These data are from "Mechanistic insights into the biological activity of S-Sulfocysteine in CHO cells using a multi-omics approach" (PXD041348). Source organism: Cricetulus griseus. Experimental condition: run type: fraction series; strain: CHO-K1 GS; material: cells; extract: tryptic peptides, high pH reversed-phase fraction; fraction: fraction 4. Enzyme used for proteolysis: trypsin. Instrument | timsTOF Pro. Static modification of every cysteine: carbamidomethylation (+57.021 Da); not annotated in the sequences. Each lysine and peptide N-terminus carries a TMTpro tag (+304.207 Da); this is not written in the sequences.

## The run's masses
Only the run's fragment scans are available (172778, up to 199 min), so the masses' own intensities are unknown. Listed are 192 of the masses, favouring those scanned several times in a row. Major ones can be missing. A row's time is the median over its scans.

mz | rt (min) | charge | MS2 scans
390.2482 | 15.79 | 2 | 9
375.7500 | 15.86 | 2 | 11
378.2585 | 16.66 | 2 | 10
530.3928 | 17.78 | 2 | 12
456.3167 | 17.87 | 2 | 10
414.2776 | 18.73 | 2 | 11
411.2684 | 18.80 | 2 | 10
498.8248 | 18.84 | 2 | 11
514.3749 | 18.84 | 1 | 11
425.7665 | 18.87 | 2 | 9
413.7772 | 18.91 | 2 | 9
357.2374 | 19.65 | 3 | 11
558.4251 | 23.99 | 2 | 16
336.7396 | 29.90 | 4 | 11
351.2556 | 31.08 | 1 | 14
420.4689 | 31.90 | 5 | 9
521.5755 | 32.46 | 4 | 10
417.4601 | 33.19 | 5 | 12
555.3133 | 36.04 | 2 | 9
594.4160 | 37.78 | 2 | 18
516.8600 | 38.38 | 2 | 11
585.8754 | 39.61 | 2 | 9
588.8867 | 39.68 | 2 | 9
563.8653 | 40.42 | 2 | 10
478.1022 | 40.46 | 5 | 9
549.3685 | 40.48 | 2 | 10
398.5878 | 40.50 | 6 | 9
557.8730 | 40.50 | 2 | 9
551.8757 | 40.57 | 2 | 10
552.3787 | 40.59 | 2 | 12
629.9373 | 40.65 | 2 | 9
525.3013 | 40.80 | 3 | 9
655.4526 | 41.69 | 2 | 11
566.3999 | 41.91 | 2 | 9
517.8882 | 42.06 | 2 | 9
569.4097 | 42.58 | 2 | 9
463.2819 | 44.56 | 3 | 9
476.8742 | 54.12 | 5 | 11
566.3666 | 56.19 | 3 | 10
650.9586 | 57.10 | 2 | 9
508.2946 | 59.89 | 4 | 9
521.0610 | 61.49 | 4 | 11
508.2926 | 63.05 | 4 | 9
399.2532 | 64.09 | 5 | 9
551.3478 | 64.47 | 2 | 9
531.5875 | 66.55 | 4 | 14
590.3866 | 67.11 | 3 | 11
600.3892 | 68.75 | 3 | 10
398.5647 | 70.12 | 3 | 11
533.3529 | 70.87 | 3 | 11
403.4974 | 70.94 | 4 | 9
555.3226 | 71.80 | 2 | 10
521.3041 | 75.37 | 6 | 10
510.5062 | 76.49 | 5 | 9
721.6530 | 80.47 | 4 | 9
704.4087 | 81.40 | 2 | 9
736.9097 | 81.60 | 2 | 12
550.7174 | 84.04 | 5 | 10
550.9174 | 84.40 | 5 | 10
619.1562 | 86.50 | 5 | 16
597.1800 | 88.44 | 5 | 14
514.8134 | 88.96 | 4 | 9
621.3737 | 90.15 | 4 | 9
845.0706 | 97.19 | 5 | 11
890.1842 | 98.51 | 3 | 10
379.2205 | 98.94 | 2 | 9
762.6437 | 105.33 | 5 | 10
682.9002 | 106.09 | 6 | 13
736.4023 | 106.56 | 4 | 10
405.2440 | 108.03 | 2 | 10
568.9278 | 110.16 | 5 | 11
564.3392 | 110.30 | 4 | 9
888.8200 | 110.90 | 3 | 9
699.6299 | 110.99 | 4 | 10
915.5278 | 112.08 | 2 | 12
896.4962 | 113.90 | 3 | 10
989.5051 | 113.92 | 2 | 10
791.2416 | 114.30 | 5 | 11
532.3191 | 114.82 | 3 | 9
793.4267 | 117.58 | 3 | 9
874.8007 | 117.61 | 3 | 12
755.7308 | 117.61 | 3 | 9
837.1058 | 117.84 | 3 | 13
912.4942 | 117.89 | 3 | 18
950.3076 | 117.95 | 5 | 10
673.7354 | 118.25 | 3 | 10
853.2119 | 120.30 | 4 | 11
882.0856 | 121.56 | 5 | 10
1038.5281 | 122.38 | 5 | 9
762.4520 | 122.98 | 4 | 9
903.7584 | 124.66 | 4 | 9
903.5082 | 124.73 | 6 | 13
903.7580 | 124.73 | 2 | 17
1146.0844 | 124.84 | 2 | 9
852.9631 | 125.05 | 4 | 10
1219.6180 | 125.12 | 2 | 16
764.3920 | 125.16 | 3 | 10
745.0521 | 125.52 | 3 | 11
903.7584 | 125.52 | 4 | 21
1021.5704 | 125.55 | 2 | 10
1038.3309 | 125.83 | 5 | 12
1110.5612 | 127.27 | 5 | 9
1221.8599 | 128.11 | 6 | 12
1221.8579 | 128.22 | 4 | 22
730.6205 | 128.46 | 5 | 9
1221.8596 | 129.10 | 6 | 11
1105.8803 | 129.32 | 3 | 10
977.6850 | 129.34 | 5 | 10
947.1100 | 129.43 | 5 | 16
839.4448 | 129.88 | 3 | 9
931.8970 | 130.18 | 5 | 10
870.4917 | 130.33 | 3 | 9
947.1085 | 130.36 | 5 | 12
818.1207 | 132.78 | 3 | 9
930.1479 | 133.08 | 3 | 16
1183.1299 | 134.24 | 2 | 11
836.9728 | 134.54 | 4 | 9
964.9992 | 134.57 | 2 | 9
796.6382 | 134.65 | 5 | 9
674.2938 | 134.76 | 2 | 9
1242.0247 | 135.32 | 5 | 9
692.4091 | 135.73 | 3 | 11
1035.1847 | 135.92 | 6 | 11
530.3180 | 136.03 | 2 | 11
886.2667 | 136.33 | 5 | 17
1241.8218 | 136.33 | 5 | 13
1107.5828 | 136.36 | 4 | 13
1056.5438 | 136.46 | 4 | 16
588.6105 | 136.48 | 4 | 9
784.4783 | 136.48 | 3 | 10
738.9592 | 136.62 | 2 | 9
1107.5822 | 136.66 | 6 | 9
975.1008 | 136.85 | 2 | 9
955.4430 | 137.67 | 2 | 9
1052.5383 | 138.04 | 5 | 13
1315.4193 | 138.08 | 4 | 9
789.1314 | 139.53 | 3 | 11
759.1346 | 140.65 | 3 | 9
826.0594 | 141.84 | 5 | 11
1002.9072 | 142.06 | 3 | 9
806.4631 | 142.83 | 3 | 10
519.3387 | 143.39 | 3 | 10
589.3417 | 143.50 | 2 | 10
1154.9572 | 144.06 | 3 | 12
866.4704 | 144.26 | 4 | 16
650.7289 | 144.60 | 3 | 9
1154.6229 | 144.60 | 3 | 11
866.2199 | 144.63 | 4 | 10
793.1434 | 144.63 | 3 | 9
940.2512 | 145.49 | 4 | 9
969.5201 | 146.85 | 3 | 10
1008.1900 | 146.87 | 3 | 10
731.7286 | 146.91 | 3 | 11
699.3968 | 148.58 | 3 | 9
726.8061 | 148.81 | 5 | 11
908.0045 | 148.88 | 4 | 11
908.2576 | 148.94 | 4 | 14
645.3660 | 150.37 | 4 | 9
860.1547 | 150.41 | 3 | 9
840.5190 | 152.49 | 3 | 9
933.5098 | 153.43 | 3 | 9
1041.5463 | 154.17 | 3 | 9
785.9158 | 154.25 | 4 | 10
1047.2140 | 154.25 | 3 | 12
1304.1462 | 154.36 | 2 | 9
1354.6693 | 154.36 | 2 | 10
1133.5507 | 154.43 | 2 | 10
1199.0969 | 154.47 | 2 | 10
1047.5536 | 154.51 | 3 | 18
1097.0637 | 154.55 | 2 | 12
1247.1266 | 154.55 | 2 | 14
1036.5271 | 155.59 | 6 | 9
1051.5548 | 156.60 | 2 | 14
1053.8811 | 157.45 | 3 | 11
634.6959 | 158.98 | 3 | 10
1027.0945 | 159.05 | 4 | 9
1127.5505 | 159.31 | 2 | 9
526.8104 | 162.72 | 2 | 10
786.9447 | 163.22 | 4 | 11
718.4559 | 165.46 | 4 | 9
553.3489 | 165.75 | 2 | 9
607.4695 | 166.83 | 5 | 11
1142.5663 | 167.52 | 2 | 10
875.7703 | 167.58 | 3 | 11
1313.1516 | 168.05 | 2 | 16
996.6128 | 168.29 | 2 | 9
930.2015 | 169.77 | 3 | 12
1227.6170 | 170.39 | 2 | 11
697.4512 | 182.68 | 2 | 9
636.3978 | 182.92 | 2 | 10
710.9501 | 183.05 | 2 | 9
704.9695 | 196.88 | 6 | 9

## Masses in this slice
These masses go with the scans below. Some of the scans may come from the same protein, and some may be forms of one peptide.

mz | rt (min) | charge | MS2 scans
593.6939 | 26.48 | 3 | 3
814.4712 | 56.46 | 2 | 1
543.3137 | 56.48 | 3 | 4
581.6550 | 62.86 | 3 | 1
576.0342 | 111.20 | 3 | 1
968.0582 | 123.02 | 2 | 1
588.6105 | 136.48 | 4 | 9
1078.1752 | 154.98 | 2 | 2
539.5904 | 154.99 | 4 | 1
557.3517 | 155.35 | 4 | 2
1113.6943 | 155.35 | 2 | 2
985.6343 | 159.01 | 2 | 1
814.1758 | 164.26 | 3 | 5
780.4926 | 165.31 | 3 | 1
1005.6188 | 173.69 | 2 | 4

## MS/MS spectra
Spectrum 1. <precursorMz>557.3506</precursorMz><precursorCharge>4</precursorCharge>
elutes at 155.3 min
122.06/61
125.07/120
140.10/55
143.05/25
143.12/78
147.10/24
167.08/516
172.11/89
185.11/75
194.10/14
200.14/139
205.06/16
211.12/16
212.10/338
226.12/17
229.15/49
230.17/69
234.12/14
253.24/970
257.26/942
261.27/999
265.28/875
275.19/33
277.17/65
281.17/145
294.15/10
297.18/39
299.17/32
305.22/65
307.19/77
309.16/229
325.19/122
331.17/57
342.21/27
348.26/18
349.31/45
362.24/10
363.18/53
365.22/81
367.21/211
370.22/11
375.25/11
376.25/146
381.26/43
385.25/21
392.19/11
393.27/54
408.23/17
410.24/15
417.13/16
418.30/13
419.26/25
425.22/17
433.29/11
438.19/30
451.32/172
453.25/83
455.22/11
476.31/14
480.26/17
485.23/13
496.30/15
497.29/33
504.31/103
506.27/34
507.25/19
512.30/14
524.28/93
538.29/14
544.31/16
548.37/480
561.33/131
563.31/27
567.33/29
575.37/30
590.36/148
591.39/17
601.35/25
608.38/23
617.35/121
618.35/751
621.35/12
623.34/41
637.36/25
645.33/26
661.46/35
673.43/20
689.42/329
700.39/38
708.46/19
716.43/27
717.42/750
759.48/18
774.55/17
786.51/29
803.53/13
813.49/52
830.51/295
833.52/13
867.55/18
Peptide call: AQGGVLPNIQAVLLPK (confidence 0.99)
Peak labels:
| m/z | ion |
|---|---|
| 299.17 | internal QAV |
| 325.19 | internal LPN |
| 348.26 | a1 |
| 376.25 | b1 |
| 451.32 | y1 |
| 453.25 | internal PNIQ |
| 476.31 | a2 |
| 504.31 | b2 |
| 524.28 | internal PNIQA |
| 544.31 | b3-NH3 |
| 548.37 | y2 |
| 561.33 | b3 |
| 590.36 | a4 |
| 618.35 | b4 |
| 661.46 | y3 |
| 689.42 | a5 |
| 700.39 | b5-NH3 |
| 717.42 | b5 |
| 774.55 | y4 |
| 830.51 | b6 |

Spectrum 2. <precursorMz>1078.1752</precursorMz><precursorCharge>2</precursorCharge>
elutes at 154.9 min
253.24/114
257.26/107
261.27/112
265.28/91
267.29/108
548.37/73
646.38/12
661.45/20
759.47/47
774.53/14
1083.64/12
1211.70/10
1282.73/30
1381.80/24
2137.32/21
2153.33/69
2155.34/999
Against scan 1, the neutral mass is about 71.04 Da lighter. The peaks in common include that scan's y2, y3 and y4. Moved by the same mass: that scan's b5 to 646.38 (b4 here), b6 to 759.47 (b5 here).
Peptide call: QGGVLPNIQAVLLPK (confidence 0.90)
Peak labels:
| m/z | ion |
|---|---|
| 548.37 | y2 |
| 646.38 | b4 |
| 661.45 | y3 |
| 759.47 | b5 |
| 774.53 | y4 |
| 1083.64 | b8 |
| 1211.70 | b9 |
| 1282.73 | b10 |
| 1381.80 | b11 |
| 2155.34 | precursor |

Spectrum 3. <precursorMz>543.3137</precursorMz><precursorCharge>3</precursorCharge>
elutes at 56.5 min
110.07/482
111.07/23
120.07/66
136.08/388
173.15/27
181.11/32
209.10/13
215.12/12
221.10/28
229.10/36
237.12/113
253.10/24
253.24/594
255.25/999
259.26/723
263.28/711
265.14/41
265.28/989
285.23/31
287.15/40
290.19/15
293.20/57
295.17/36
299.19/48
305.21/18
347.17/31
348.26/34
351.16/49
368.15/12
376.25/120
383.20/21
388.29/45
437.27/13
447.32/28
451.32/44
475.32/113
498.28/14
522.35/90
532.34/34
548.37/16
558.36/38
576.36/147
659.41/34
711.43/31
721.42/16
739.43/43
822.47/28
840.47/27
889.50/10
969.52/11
Peptide call: AVTYTEHAK (confidence 0.98)
Peak labels:
| m/z | ion |
|---|---|
| 110.07 | immonium H |
| 111.07 | immonium H M+1 |
| 136.08 | immonium Y |
| 305.21 | tag ion |
| 348.26 | a1 |
| 368.15 | internal TEH |
| 376.25 | b1 |
| 447.32 | a2 |
| 451.32 | y1 |
| 475.32 | b2 |
| 522.35 | y2 |
| 548.37 | a3 |
| 558.36 | b3-H2O |
| 576.36 | b3 |
| 659.41 | y3 |
| 711.43 | a4 |
| 721.42 | b4-H2O |
| 739.43 | b4 |
| 822.47 | b5-H2O |
| 840.47 | b5 |
| 889.50 | y5 |
| 969.52 | b6 |

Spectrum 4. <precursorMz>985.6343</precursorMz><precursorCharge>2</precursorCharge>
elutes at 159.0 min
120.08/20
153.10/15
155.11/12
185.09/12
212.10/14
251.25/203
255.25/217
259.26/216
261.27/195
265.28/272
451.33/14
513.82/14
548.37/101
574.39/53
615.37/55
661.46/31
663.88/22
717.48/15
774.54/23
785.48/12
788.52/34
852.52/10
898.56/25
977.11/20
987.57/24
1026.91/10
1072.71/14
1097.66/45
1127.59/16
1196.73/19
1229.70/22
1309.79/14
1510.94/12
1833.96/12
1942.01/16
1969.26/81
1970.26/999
Against scan 2, the neutral mass is about 185.08 Da lighter. Shared peaks include scan 2's y2, y3 and y4. Shifted by that mass: scan 2's b5 to 574.39 (b3 here), b8 to 898.56 (b6 here), b10 to 1097.66 (b8 here), b11 to 1196.73 (b9 here).
Peptide call: GVLPNIQAVLLPK (confidence 0.90)
Peak labels:
| m/z | ion |
|---|---|
| 548.37 | y2 |
| 574.39 | b3 |
| 661.46 | y3 |
| 774.54 | y4 |
| 785.48 | b5 |
| 898.56 | b6 |
| 977.11 | precursor-NH3^2+ |
| 1072.71 | y7 |
| 1097.66 | b8 |
| 1196.73 | b9 |
| 1309.79 | b10 |
| 1970.26 | precursor |

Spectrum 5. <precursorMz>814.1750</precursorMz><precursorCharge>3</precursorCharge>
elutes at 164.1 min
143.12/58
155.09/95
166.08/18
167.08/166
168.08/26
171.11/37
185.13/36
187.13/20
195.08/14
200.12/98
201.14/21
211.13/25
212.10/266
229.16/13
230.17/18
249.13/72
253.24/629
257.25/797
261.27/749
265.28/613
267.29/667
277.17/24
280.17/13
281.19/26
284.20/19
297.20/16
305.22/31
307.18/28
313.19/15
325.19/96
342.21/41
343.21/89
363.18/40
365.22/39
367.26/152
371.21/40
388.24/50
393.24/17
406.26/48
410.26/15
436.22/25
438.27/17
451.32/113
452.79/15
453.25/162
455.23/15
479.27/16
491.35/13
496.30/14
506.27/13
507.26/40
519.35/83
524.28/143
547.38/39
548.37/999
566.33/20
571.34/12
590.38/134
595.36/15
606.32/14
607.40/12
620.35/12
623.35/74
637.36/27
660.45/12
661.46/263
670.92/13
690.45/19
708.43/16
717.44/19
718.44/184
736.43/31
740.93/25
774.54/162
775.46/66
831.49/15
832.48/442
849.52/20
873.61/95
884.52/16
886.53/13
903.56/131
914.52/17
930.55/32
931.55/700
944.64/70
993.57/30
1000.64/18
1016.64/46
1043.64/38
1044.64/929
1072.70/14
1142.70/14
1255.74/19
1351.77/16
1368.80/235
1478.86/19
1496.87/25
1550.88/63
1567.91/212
Against scan 1, this peptide measures about 214.13 Da heavier. The peaks in common include scan 1's y1, y2, y3 and y4. Moved by the same mass: that scan's b1 to 590.38 (b3 here), b2 to 718.44 (b4 here), b3 to 775.46 (b5 here), b4 to 832.48 (b6 here), b5 to 931.55 (b7 here).
Peptide call: TIAQGGVLPNIQAVLLPK (confidence 0.99)
Peak labels:
| m/z | ion |
|---|---|
| 143.12 | internal AV-CO |
| 171.11 | internal AV |
| 185.13 | internal IA |
| 212.10 | internal PN |
| 313.19 | internal IAQ |
| 325.19 | internal LPN |
| 406.26 | b1 |
| 438.27 | internal LPNI |
| 451.32 | y1 |
| 453.25 | internal PNIQ |
| 491.35 | a2 |
| 519.35 | b2 |
| 524.28 | internal PNIQA |
| 548.37 | y2 |
| 590.38 | b3 |
| 623.35 | internal PNIQAV |
| 661.46 | y3 |
| 690.45 | a4 |
| 718.44 | b4 |
| 774.54 | y4 |
| 775.46 | b5 |
| 832.48 | b6 |
| 873.61 | y5 |
| 903.56 | a7 |
| 914.52 | b7-NH3 |
| 931.55 | b7 |
| 944.64 | y6 |
| 1016.64 | a8 |
| 1044.64 | b8 |
| 1072.70 | y7 |
| 1255.74 | b10 |
| 1478.86 | b12-H2O |
| 1496.87 | b12 |
| 1550.88 | b13-NH3 |
| 1567.91 | b13 |

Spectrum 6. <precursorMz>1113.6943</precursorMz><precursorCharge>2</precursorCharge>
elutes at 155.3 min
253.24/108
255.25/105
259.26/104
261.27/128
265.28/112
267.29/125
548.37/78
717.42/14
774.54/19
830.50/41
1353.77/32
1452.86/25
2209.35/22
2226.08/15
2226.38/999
The same neutral mass as scan 1, in a different charge state and at about the same time. Recurring here: scan 1's b5, b6, y2 and y4.
Peptide call: AQGGVLPNIQAVLLPK (confidence 0.90)
Peak labels:
| m/z | ion |
|---|---|
| 548.37 | y2 |
| 717.42 | b5 |
| 774.54 | y4 |
| 830.50 | b6 |
| 1353.77 | b11 |
| 1452.86 | b12 |
| 2226.38 | precursor |

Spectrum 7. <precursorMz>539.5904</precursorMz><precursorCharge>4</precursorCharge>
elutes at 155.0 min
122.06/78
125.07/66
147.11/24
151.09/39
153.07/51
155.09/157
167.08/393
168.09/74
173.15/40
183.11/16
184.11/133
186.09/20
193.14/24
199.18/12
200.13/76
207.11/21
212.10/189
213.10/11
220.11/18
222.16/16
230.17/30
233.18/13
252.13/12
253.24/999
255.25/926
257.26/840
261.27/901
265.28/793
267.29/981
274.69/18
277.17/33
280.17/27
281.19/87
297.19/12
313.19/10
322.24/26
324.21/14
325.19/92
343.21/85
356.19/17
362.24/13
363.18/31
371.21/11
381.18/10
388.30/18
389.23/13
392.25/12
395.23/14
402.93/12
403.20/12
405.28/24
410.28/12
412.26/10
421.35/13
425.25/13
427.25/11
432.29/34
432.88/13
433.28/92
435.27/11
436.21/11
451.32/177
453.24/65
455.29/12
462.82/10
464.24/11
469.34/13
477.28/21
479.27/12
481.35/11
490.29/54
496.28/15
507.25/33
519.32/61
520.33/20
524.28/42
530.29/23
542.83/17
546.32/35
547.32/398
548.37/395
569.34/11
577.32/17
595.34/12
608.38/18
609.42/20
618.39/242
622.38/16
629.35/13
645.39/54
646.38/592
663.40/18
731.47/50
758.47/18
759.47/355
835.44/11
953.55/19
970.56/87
The same neutral mass as scan 2, at another charge and at about the same time. Recurring here: that scan's b4, b5 and y2.
Peptide call: QGGVLPNIQAVLLPK (confidence 0.99)
Peak labels:
| m/z | ion |
|---|---|
| 274.69 | y2^2+ |
| 313.19 | internal IQA |
| 325.19 | internal LPN |
| 356.19 | internal NIQ |
| 405.28 | a1 |
| 412.26 | internal IQAV |
| 433.28 | b1 |
| 451.32 | y1 |
| 453.24 | internal PNIQ |
| 490.29 | b2 |
| 519.32 | a3 |
| 524.28 | internal PNIQA |
| 530.29 | b3-NH3 |
| 547.32 | b3 |
| 548.37 | y2 |
| 618.39 | a4 |
| 629.35 | b4-NH3 |
| 646.38 | b4 |
| 731.47 | a5 |
| 759.47 | b5 |
| 953.55 | b7-NH3 |
| 970.56 | b7 |

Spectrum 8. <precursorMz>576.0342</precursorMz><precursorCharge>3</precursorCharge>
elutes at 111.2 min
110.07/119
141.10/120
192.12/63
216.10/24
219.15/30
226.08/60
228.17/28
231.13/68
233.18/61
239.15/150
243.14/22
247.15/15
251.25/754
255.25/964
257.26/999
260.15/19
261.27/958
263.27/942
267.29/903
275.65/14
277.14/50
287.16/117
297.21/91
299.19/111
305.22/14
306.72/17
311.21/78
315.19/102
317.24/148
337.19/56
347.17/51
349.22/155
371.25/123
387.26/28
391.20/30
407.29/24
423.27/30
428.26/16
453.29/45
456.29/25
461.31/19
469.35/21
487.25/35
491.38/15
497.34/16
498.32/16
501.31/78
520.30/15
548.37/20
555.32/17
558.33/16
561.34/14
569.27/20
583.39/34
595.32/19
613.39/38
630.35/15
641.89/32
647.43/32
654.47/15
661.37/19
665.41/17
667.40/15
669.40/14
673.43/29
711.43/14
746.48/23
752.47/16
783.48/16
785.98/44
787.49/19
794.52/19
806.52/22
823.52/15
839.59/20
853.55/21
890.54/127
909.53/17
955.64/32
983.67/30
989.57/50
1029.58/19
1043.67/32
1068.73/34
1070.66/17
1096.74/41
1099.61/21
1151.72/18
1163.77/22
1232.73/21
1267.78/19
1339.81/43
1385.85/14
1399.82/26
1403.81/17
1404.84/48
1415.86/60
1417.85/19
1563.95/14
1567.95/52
Peptide call: KVFLENVIR (confidence 0.25)
Peak labels:
| m/z | ion |
|---|---|
| 501.31 | y4 |
| 613.39 | b5^2+ |
| 630.35 | y5 |
| 711.43 | b7-NH3^2+ |
| 955.64 | a3 |
| 983.67 | b3 |
| 989.57 | y8 |
| 1096.74 | b4 |
| 1339.81 | b6 |

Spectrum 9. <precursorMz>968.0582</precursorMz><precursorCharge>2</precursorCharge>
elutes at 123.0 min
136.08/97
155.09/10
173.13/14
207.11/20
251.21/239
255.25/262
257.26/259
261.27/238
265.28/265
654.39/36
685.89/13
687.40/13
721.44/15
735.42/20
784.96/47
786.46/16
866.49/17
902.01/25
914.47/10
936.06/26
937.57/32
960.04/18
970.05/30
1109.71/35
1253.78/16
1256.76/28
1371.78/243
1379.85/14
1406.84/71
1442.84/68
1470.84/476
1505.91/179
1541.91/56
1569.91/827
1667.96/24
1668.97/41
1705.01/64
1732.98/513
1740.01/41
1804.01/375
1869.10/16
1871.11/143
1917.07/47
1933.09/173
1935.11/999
Peptide call: KTVTAM(ox)DVVYAL (confidence 0.99)
Peak labels:
| m/z | ion |
|---|---|
| 136.08 | immonium Y |
| 936.06 | precursor-CH4SO^2+ |
| 1109.71 | b5 |
| 1256.76 | b6 |
| 1371.78 | b7 |
| 1442.84 | a8 |
| 1470.84 | b8 |
| 1505.91 | b9-CH4SO |
| 1541.91 | a9 |
| 1569.91 | b9 |
| 1668.97 | b10-CH4SO |
| 1732.98 | b10 |
| 1740.01 | b11-CH4SO |
| 1804.01 | b11 |
| 1935.11 | precursor |

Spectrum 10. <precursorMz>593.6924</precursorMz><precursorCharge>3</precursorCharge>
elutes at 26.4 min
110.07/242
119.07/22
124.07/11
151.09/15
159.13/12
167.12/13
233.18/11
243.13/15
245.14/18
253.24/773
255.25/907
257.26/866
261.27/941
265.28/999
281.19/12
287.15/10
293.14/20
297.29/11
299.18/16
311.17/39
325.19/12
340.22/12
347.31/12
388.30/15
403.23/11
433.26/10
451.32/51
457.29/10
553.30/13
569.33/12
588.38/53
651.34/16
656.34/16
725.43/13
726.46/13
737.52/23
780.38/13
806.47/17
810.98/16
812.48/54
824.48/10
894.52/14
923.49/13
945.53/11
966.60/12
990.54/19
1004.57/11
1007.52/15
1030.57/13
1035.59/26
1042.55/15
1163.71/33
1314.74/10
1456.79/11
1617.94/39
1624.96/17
Peptide call: KTESHHK (confidence 0.90)
Peak labels:
| m/z | ion |
|---|---|
| 110.07 | immonium H |
| 451.32 | y1 |
| 588.38 | y2 |
| 725.43 | y3 |
| 737.52 | b1 |
| 812.48 | y4 |
| 923.49 | y5-H2O |
| 1042.55 | y6 |

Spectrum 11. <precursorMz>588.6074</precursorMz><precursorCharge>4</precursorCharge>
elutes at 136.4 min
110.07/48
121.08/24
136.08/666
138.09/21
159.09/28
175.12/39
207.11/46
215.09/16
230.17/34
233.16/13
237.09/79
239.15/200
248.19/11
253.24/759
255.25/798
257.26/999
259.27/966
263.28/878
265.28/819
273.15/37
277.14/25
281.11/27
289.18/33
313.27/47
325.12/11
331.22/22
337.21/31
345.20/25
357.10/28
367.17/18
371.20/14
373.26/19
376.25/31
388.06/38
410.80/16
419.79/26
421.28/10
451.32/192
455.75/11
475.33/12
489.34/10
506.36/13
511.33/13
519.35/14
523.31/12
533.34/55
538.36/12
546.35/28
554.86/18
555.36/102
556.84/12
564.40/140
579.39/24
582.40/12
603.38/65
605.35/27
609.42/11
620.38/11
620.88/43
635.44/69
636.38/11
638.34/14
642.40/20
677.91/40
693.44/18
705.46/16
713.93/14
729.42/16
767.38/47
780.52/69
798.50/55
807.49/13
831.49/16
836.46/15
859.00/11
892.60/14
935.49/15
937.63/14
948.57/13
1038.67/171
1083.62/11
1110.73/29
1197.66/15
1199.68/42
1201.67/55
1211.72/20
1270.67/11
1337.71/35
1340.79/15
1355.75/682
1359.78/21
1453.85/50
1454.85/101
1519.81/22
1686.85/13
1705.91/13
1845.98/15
Peptide call: KTVTAMDVVYALK (confidence 0.99)
Peak labels:
| m/z | ion |
|---|---|
| 136.08 | immonium Y |
| 419.79 | b2^2+ |
| 451.32 | y1 |
| 511.33 | b4-NH3^2+ |
| 546.35 | b5-H2O^2+ |
| 555.36 | b5^2+ |
| 564.40 | y2 |
| 620.88 | b6^2+ |
| 635.44 | y3 |
| 798.50 | y4 |
| 859.00 | b10^2+ |
| 937.63 | b3 |
| 1038.67 | b4 |
| 1454.85 | b8 |

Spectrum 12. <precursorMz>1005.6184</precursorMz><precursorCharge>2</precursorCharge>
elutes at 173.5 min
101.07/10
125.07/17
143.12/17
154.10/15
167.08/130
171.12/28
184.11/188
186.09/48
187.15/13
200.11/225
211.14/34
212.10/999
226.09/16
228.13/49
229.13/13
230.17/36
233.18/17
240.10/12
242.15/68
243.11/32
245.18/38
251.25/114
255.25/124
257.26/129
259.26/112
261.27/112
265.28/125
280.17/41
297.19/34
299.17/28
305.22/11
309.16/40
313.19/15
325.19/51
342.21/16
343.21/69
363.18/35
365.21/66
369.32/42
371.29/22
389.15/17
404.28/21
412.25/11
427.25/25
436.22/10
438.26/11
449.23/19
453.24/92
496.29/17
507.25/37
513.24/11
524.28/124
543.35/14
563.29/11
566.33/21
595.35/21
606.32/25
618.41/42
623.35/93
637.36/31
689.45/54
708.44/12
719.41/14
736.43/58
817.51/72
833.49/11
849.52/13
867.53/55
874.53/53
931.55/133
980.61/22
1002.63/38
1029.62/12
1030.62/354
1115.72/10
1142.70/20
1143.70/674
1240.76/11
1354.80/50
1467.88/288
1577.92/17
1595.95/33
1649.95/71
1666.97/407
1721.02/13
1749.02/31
Peptide call: VTIAQGGVLPNIQAVLL (confidence 0.99)
Peak labels:
| m/z | ion |
|---|---|
| 101.07 | immonium Q |
| 245.18 | y2 |
| 299.17 | internal QAV |
| 305.22 | tag ion |
| 313.19 | internal IAQ |
| 325.19 | internal LPN |
| 404.28 | b1 |
| 412.25 | internal IQAV |
| 453.24 | internal PNIQ |
| 524.28 | internal PNIQA |
| 543.35 | y5 |
| 618.41 | b3 |
| 623.35 | internal PNIQAV |
| 689.45 | b4 |
| 817.51 | b5 |
| 867.53 | y8 |
| 874.53 | b6 |
| 931.55 | b7 |
| 980.61 | y9 |
| 1002.63 | a8 |
| 1030.62 | b8 |
| 1143.70 | b9 |
| 1240.76 | b10 |
| 1354.80 | b11 |
| 1467.88 | b12 |
| 1577.92 | b13-H2O |
| 1595.95 | b13 |
| 1649.95 | b14-NH3 |
| 1666.97 | b14 |
| 1749.02 | b15-NH3 |

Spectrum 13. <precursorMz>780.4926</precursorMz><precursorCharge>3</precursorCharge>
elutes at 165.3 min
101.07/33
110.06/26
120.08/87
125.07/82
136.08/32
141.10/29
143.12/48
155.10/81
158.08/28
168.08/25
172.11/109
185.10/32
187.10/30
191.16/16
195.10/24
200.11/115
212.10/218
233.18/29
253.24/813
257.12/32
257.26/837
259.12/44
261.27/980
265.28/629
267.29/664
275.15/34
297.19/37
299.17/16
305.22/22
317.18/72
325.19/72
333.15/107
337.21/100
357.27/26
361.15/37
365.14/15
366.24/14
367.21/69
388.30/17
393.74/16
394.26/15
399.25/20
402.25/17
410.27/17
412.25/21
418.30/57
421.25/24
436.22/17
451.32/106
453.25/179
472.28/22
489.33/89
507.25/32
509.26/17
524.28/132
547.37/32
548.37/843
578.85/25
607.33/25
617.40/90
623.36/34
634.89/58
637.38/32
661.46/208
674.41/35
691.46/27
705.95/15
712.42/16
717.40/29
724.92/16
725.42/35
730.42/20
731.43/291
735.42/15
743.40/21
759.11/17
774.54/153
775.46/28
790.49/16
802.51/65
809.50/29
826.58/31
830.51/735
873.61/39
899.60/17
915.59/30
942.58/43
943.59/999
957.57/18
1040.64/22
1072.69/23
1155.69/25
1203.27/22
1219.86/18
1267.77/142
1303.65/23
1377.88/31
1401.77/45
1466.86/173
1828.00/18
Compared with scan 5, the neutral mass is about 101.05 Da lighter. Shared peaks include scan 5's y1, y2, y3, y4, y5 and y7. Moved by the same mass: that scan's b2 to 418.30 (b1 here), b3 to 489.33 (b2 here), b4 to 617.40 (b3 here), b5 to 674.41 (b4 here), b6 to 731.43 (b5 here).
Peptide call: IAQGGVLPNIQAVLLPK (confidence 0.99)
Peak labels:
| m/z | ion |
|---|---|
| 101.07 | immonium Q |
| 257.12 | internal AQG |
| 299.17 | internal QAV |
| 418.30 | b1 |
| 451.32 | y1 |
| 453.25 | internal PNIQ |
| 489.33 | b2 |
| 524.28 | internal PNIQA |
| 548.37 | y2 |
| 617.40 | b3 |
| 661.46 | y3 |
| 674.41 | b4 |
| 731.43 | b5 |
| 774.54 | y4 |
| 802.51 | a6 |
| 830.51 | b6 |
| 873.61 | y5 |
| 915.59 | a7 |
| 943.59 | b7 |
| 1040.64 | b8 |
| 1072.69 | y7 |
| 1267.77 | b10 |
| 1466.86 | b12 |

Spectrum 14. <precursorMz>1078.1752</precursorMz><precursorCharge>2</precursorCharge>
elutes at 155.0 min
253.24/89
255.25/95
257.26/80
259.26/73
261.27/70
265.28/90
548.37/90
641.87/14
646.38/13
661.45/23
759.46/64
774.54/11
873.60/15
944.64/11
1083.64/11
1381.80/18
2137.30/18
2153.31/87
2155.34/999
The same precursor as scan 2 and at about the same time. Shared peaks include that scan's b4, b5, b8, b11, y2, y3 and y4.
Peptide call: QGGVLPNIQAVLLPK (confidence 0.90)
Peak labels:
| m/z | ion |
|---|---|
| 548.37 | y2 |
| 646.38 | b4 |
| 661.45 | y3 |
| 759.46 | b5 |
| 774.54 | y4 |
| 873.60 | y5 |
| 944.64 | y6 |
| 1083.64 | b8 |
| 1381.80 | b11 |
| 2155.34 | precursor |

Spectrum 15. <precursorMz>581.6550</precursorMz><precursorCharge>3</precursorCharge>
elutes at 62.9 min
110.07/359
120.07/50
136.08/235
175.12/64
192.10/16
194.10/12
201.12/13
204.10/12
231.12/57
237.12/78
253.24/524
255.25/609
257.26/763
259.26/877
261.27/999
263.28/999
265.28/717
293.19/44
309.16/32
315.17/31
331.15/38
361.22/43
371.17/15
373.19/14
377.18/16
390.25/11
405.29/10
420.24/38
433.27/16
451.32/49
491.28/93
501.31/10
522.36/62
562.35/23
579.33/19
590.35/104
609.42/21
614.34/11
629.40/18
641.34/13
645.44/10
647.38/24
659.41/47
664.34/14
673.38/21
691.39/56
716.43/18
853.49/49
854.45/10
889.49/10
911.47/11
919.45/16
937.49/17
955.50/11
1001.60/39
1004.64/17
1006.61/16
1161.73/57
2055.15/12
Against scan 3, this peptide measures about 115.02 Da heavier. The peaks in common include scan 3's y1, y2, y3 and y5. Moved by the same mass: that scan's b1 to 491.28 (b2 here), b2 to 590.35 (b3 here), b3 to 691.39 (b4 here), b4 to 854.45 (b5 here), b5 to 955.50 (b6 here).
Peptide call: DAVTYTEHAK (confidence 0.90)
Peak labels:
| m/z | ion |
|---|---|
| 110.07 | immonium H |
| 136.08 | immonium Y |
| 420.24 | b1 |
| 451.32 | y1 |
| 491.28 | b2 |
| 522.36 | y2 |
| 562.35 | a3 |
| 590.35 | b3 |
| 659.41 | y3 |
| 673.38 | b4-H2O |
| 691.39 | b4 |
| 854.45 | b5 |
| 889.49 | y5 |
| 937.49 | b6-H2O |
| 955.50 | b6 |

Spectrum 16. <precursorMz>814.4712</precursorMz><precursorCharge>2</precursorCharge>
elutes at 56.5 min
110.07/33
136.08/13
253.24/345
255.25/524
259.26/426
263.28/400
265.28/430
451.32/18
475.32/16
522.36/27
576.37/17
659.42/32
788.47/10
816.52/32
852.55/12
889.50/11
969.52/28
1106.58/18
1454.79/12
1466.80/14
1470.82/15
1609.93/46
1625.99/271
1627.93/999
The same neutral mass as scan 3, in a different charge state and at about the same time. Recurring here: that scan's b2, b3, b6, y1, y2, y3 and y5.
Peptide call: AVTYTEHAK (confidence 0.90)
Peak labels:
| m/z | ion |
|---|---|
| 110.07 | immonium H |
| 451.32 | y1 |
| 475.32 | b2 |
| 522.36 | y2 |
| 576.37 | b3 |
| 659.42 | y3 |
| 788.47 | y4 |
| 889.50 | y5 |
| 969.52 | b6 |
| 1106.58 | b7 |
| 1627.93 | precursor |

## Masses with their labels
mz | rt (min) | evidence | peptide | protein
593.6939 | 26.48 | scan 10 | KTESHHK | Histone H4 (G3HPV6)
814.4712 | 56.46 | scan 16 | AVTYTEHAK | Histone H4 (G3HPV6)
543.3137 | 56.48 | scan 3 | AVTYTEHAK | Histone H4 (G3HPV6)
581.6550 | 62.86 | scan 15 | DAVTYTEHAK | Histone H4 (G3HPV6)
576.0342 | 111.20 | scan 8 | KVFLENVIR (only a guess) | Histone H4 (G3HPV6), if the peptide is right
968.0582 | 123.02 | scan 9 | KTVTAM(ox)DVVYAL | Histone H4 (G3HPV6)
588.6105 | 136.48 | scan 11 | KTVTAMDVVYALK | Histone H4 (G3HPV6)
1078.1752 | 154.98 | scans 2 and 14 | QGGVLPNIQAVLLPK | Histone H4 (G3HPV6)
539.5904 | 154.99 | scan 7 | QGGVLPNIQAVLLPK | Histone H4 (G3HPV6)
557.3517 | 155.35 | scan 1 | AQGGVLPNIQAVLLPK | Histone H4 (G3HPV6)
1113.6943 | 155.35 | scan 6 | AQGGVLPNIQAVLLPK | Histone H4 (G3HPV6)
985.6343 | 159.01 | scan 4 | GVLPNIQAVLLPK | Histone H4 (G3HPV6)
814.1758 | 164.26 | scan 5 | TIAQGGVLPNIQAVLLPK | Histone H4 (G3HPV6)
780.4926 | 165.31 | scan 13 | IAQGGVLPNIQAVLLPK | Histone H4 (G3HPV6)
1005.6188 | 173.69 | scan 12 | VTIAQGGVLPNIQAVLL | Histone H4 (G3HPV6)

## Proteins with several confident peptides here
- Scans 1, 2, 3, 4, 5, 6, 7, 9, 10, 11, 12, 13, 14, 15 and 16: 11 peptides of Histone H4 (I79_012827, G3HPV6). These scans cover residues 101-126, 228-237 and 239-251 of its 262 residues. Scan 8 may belong here too.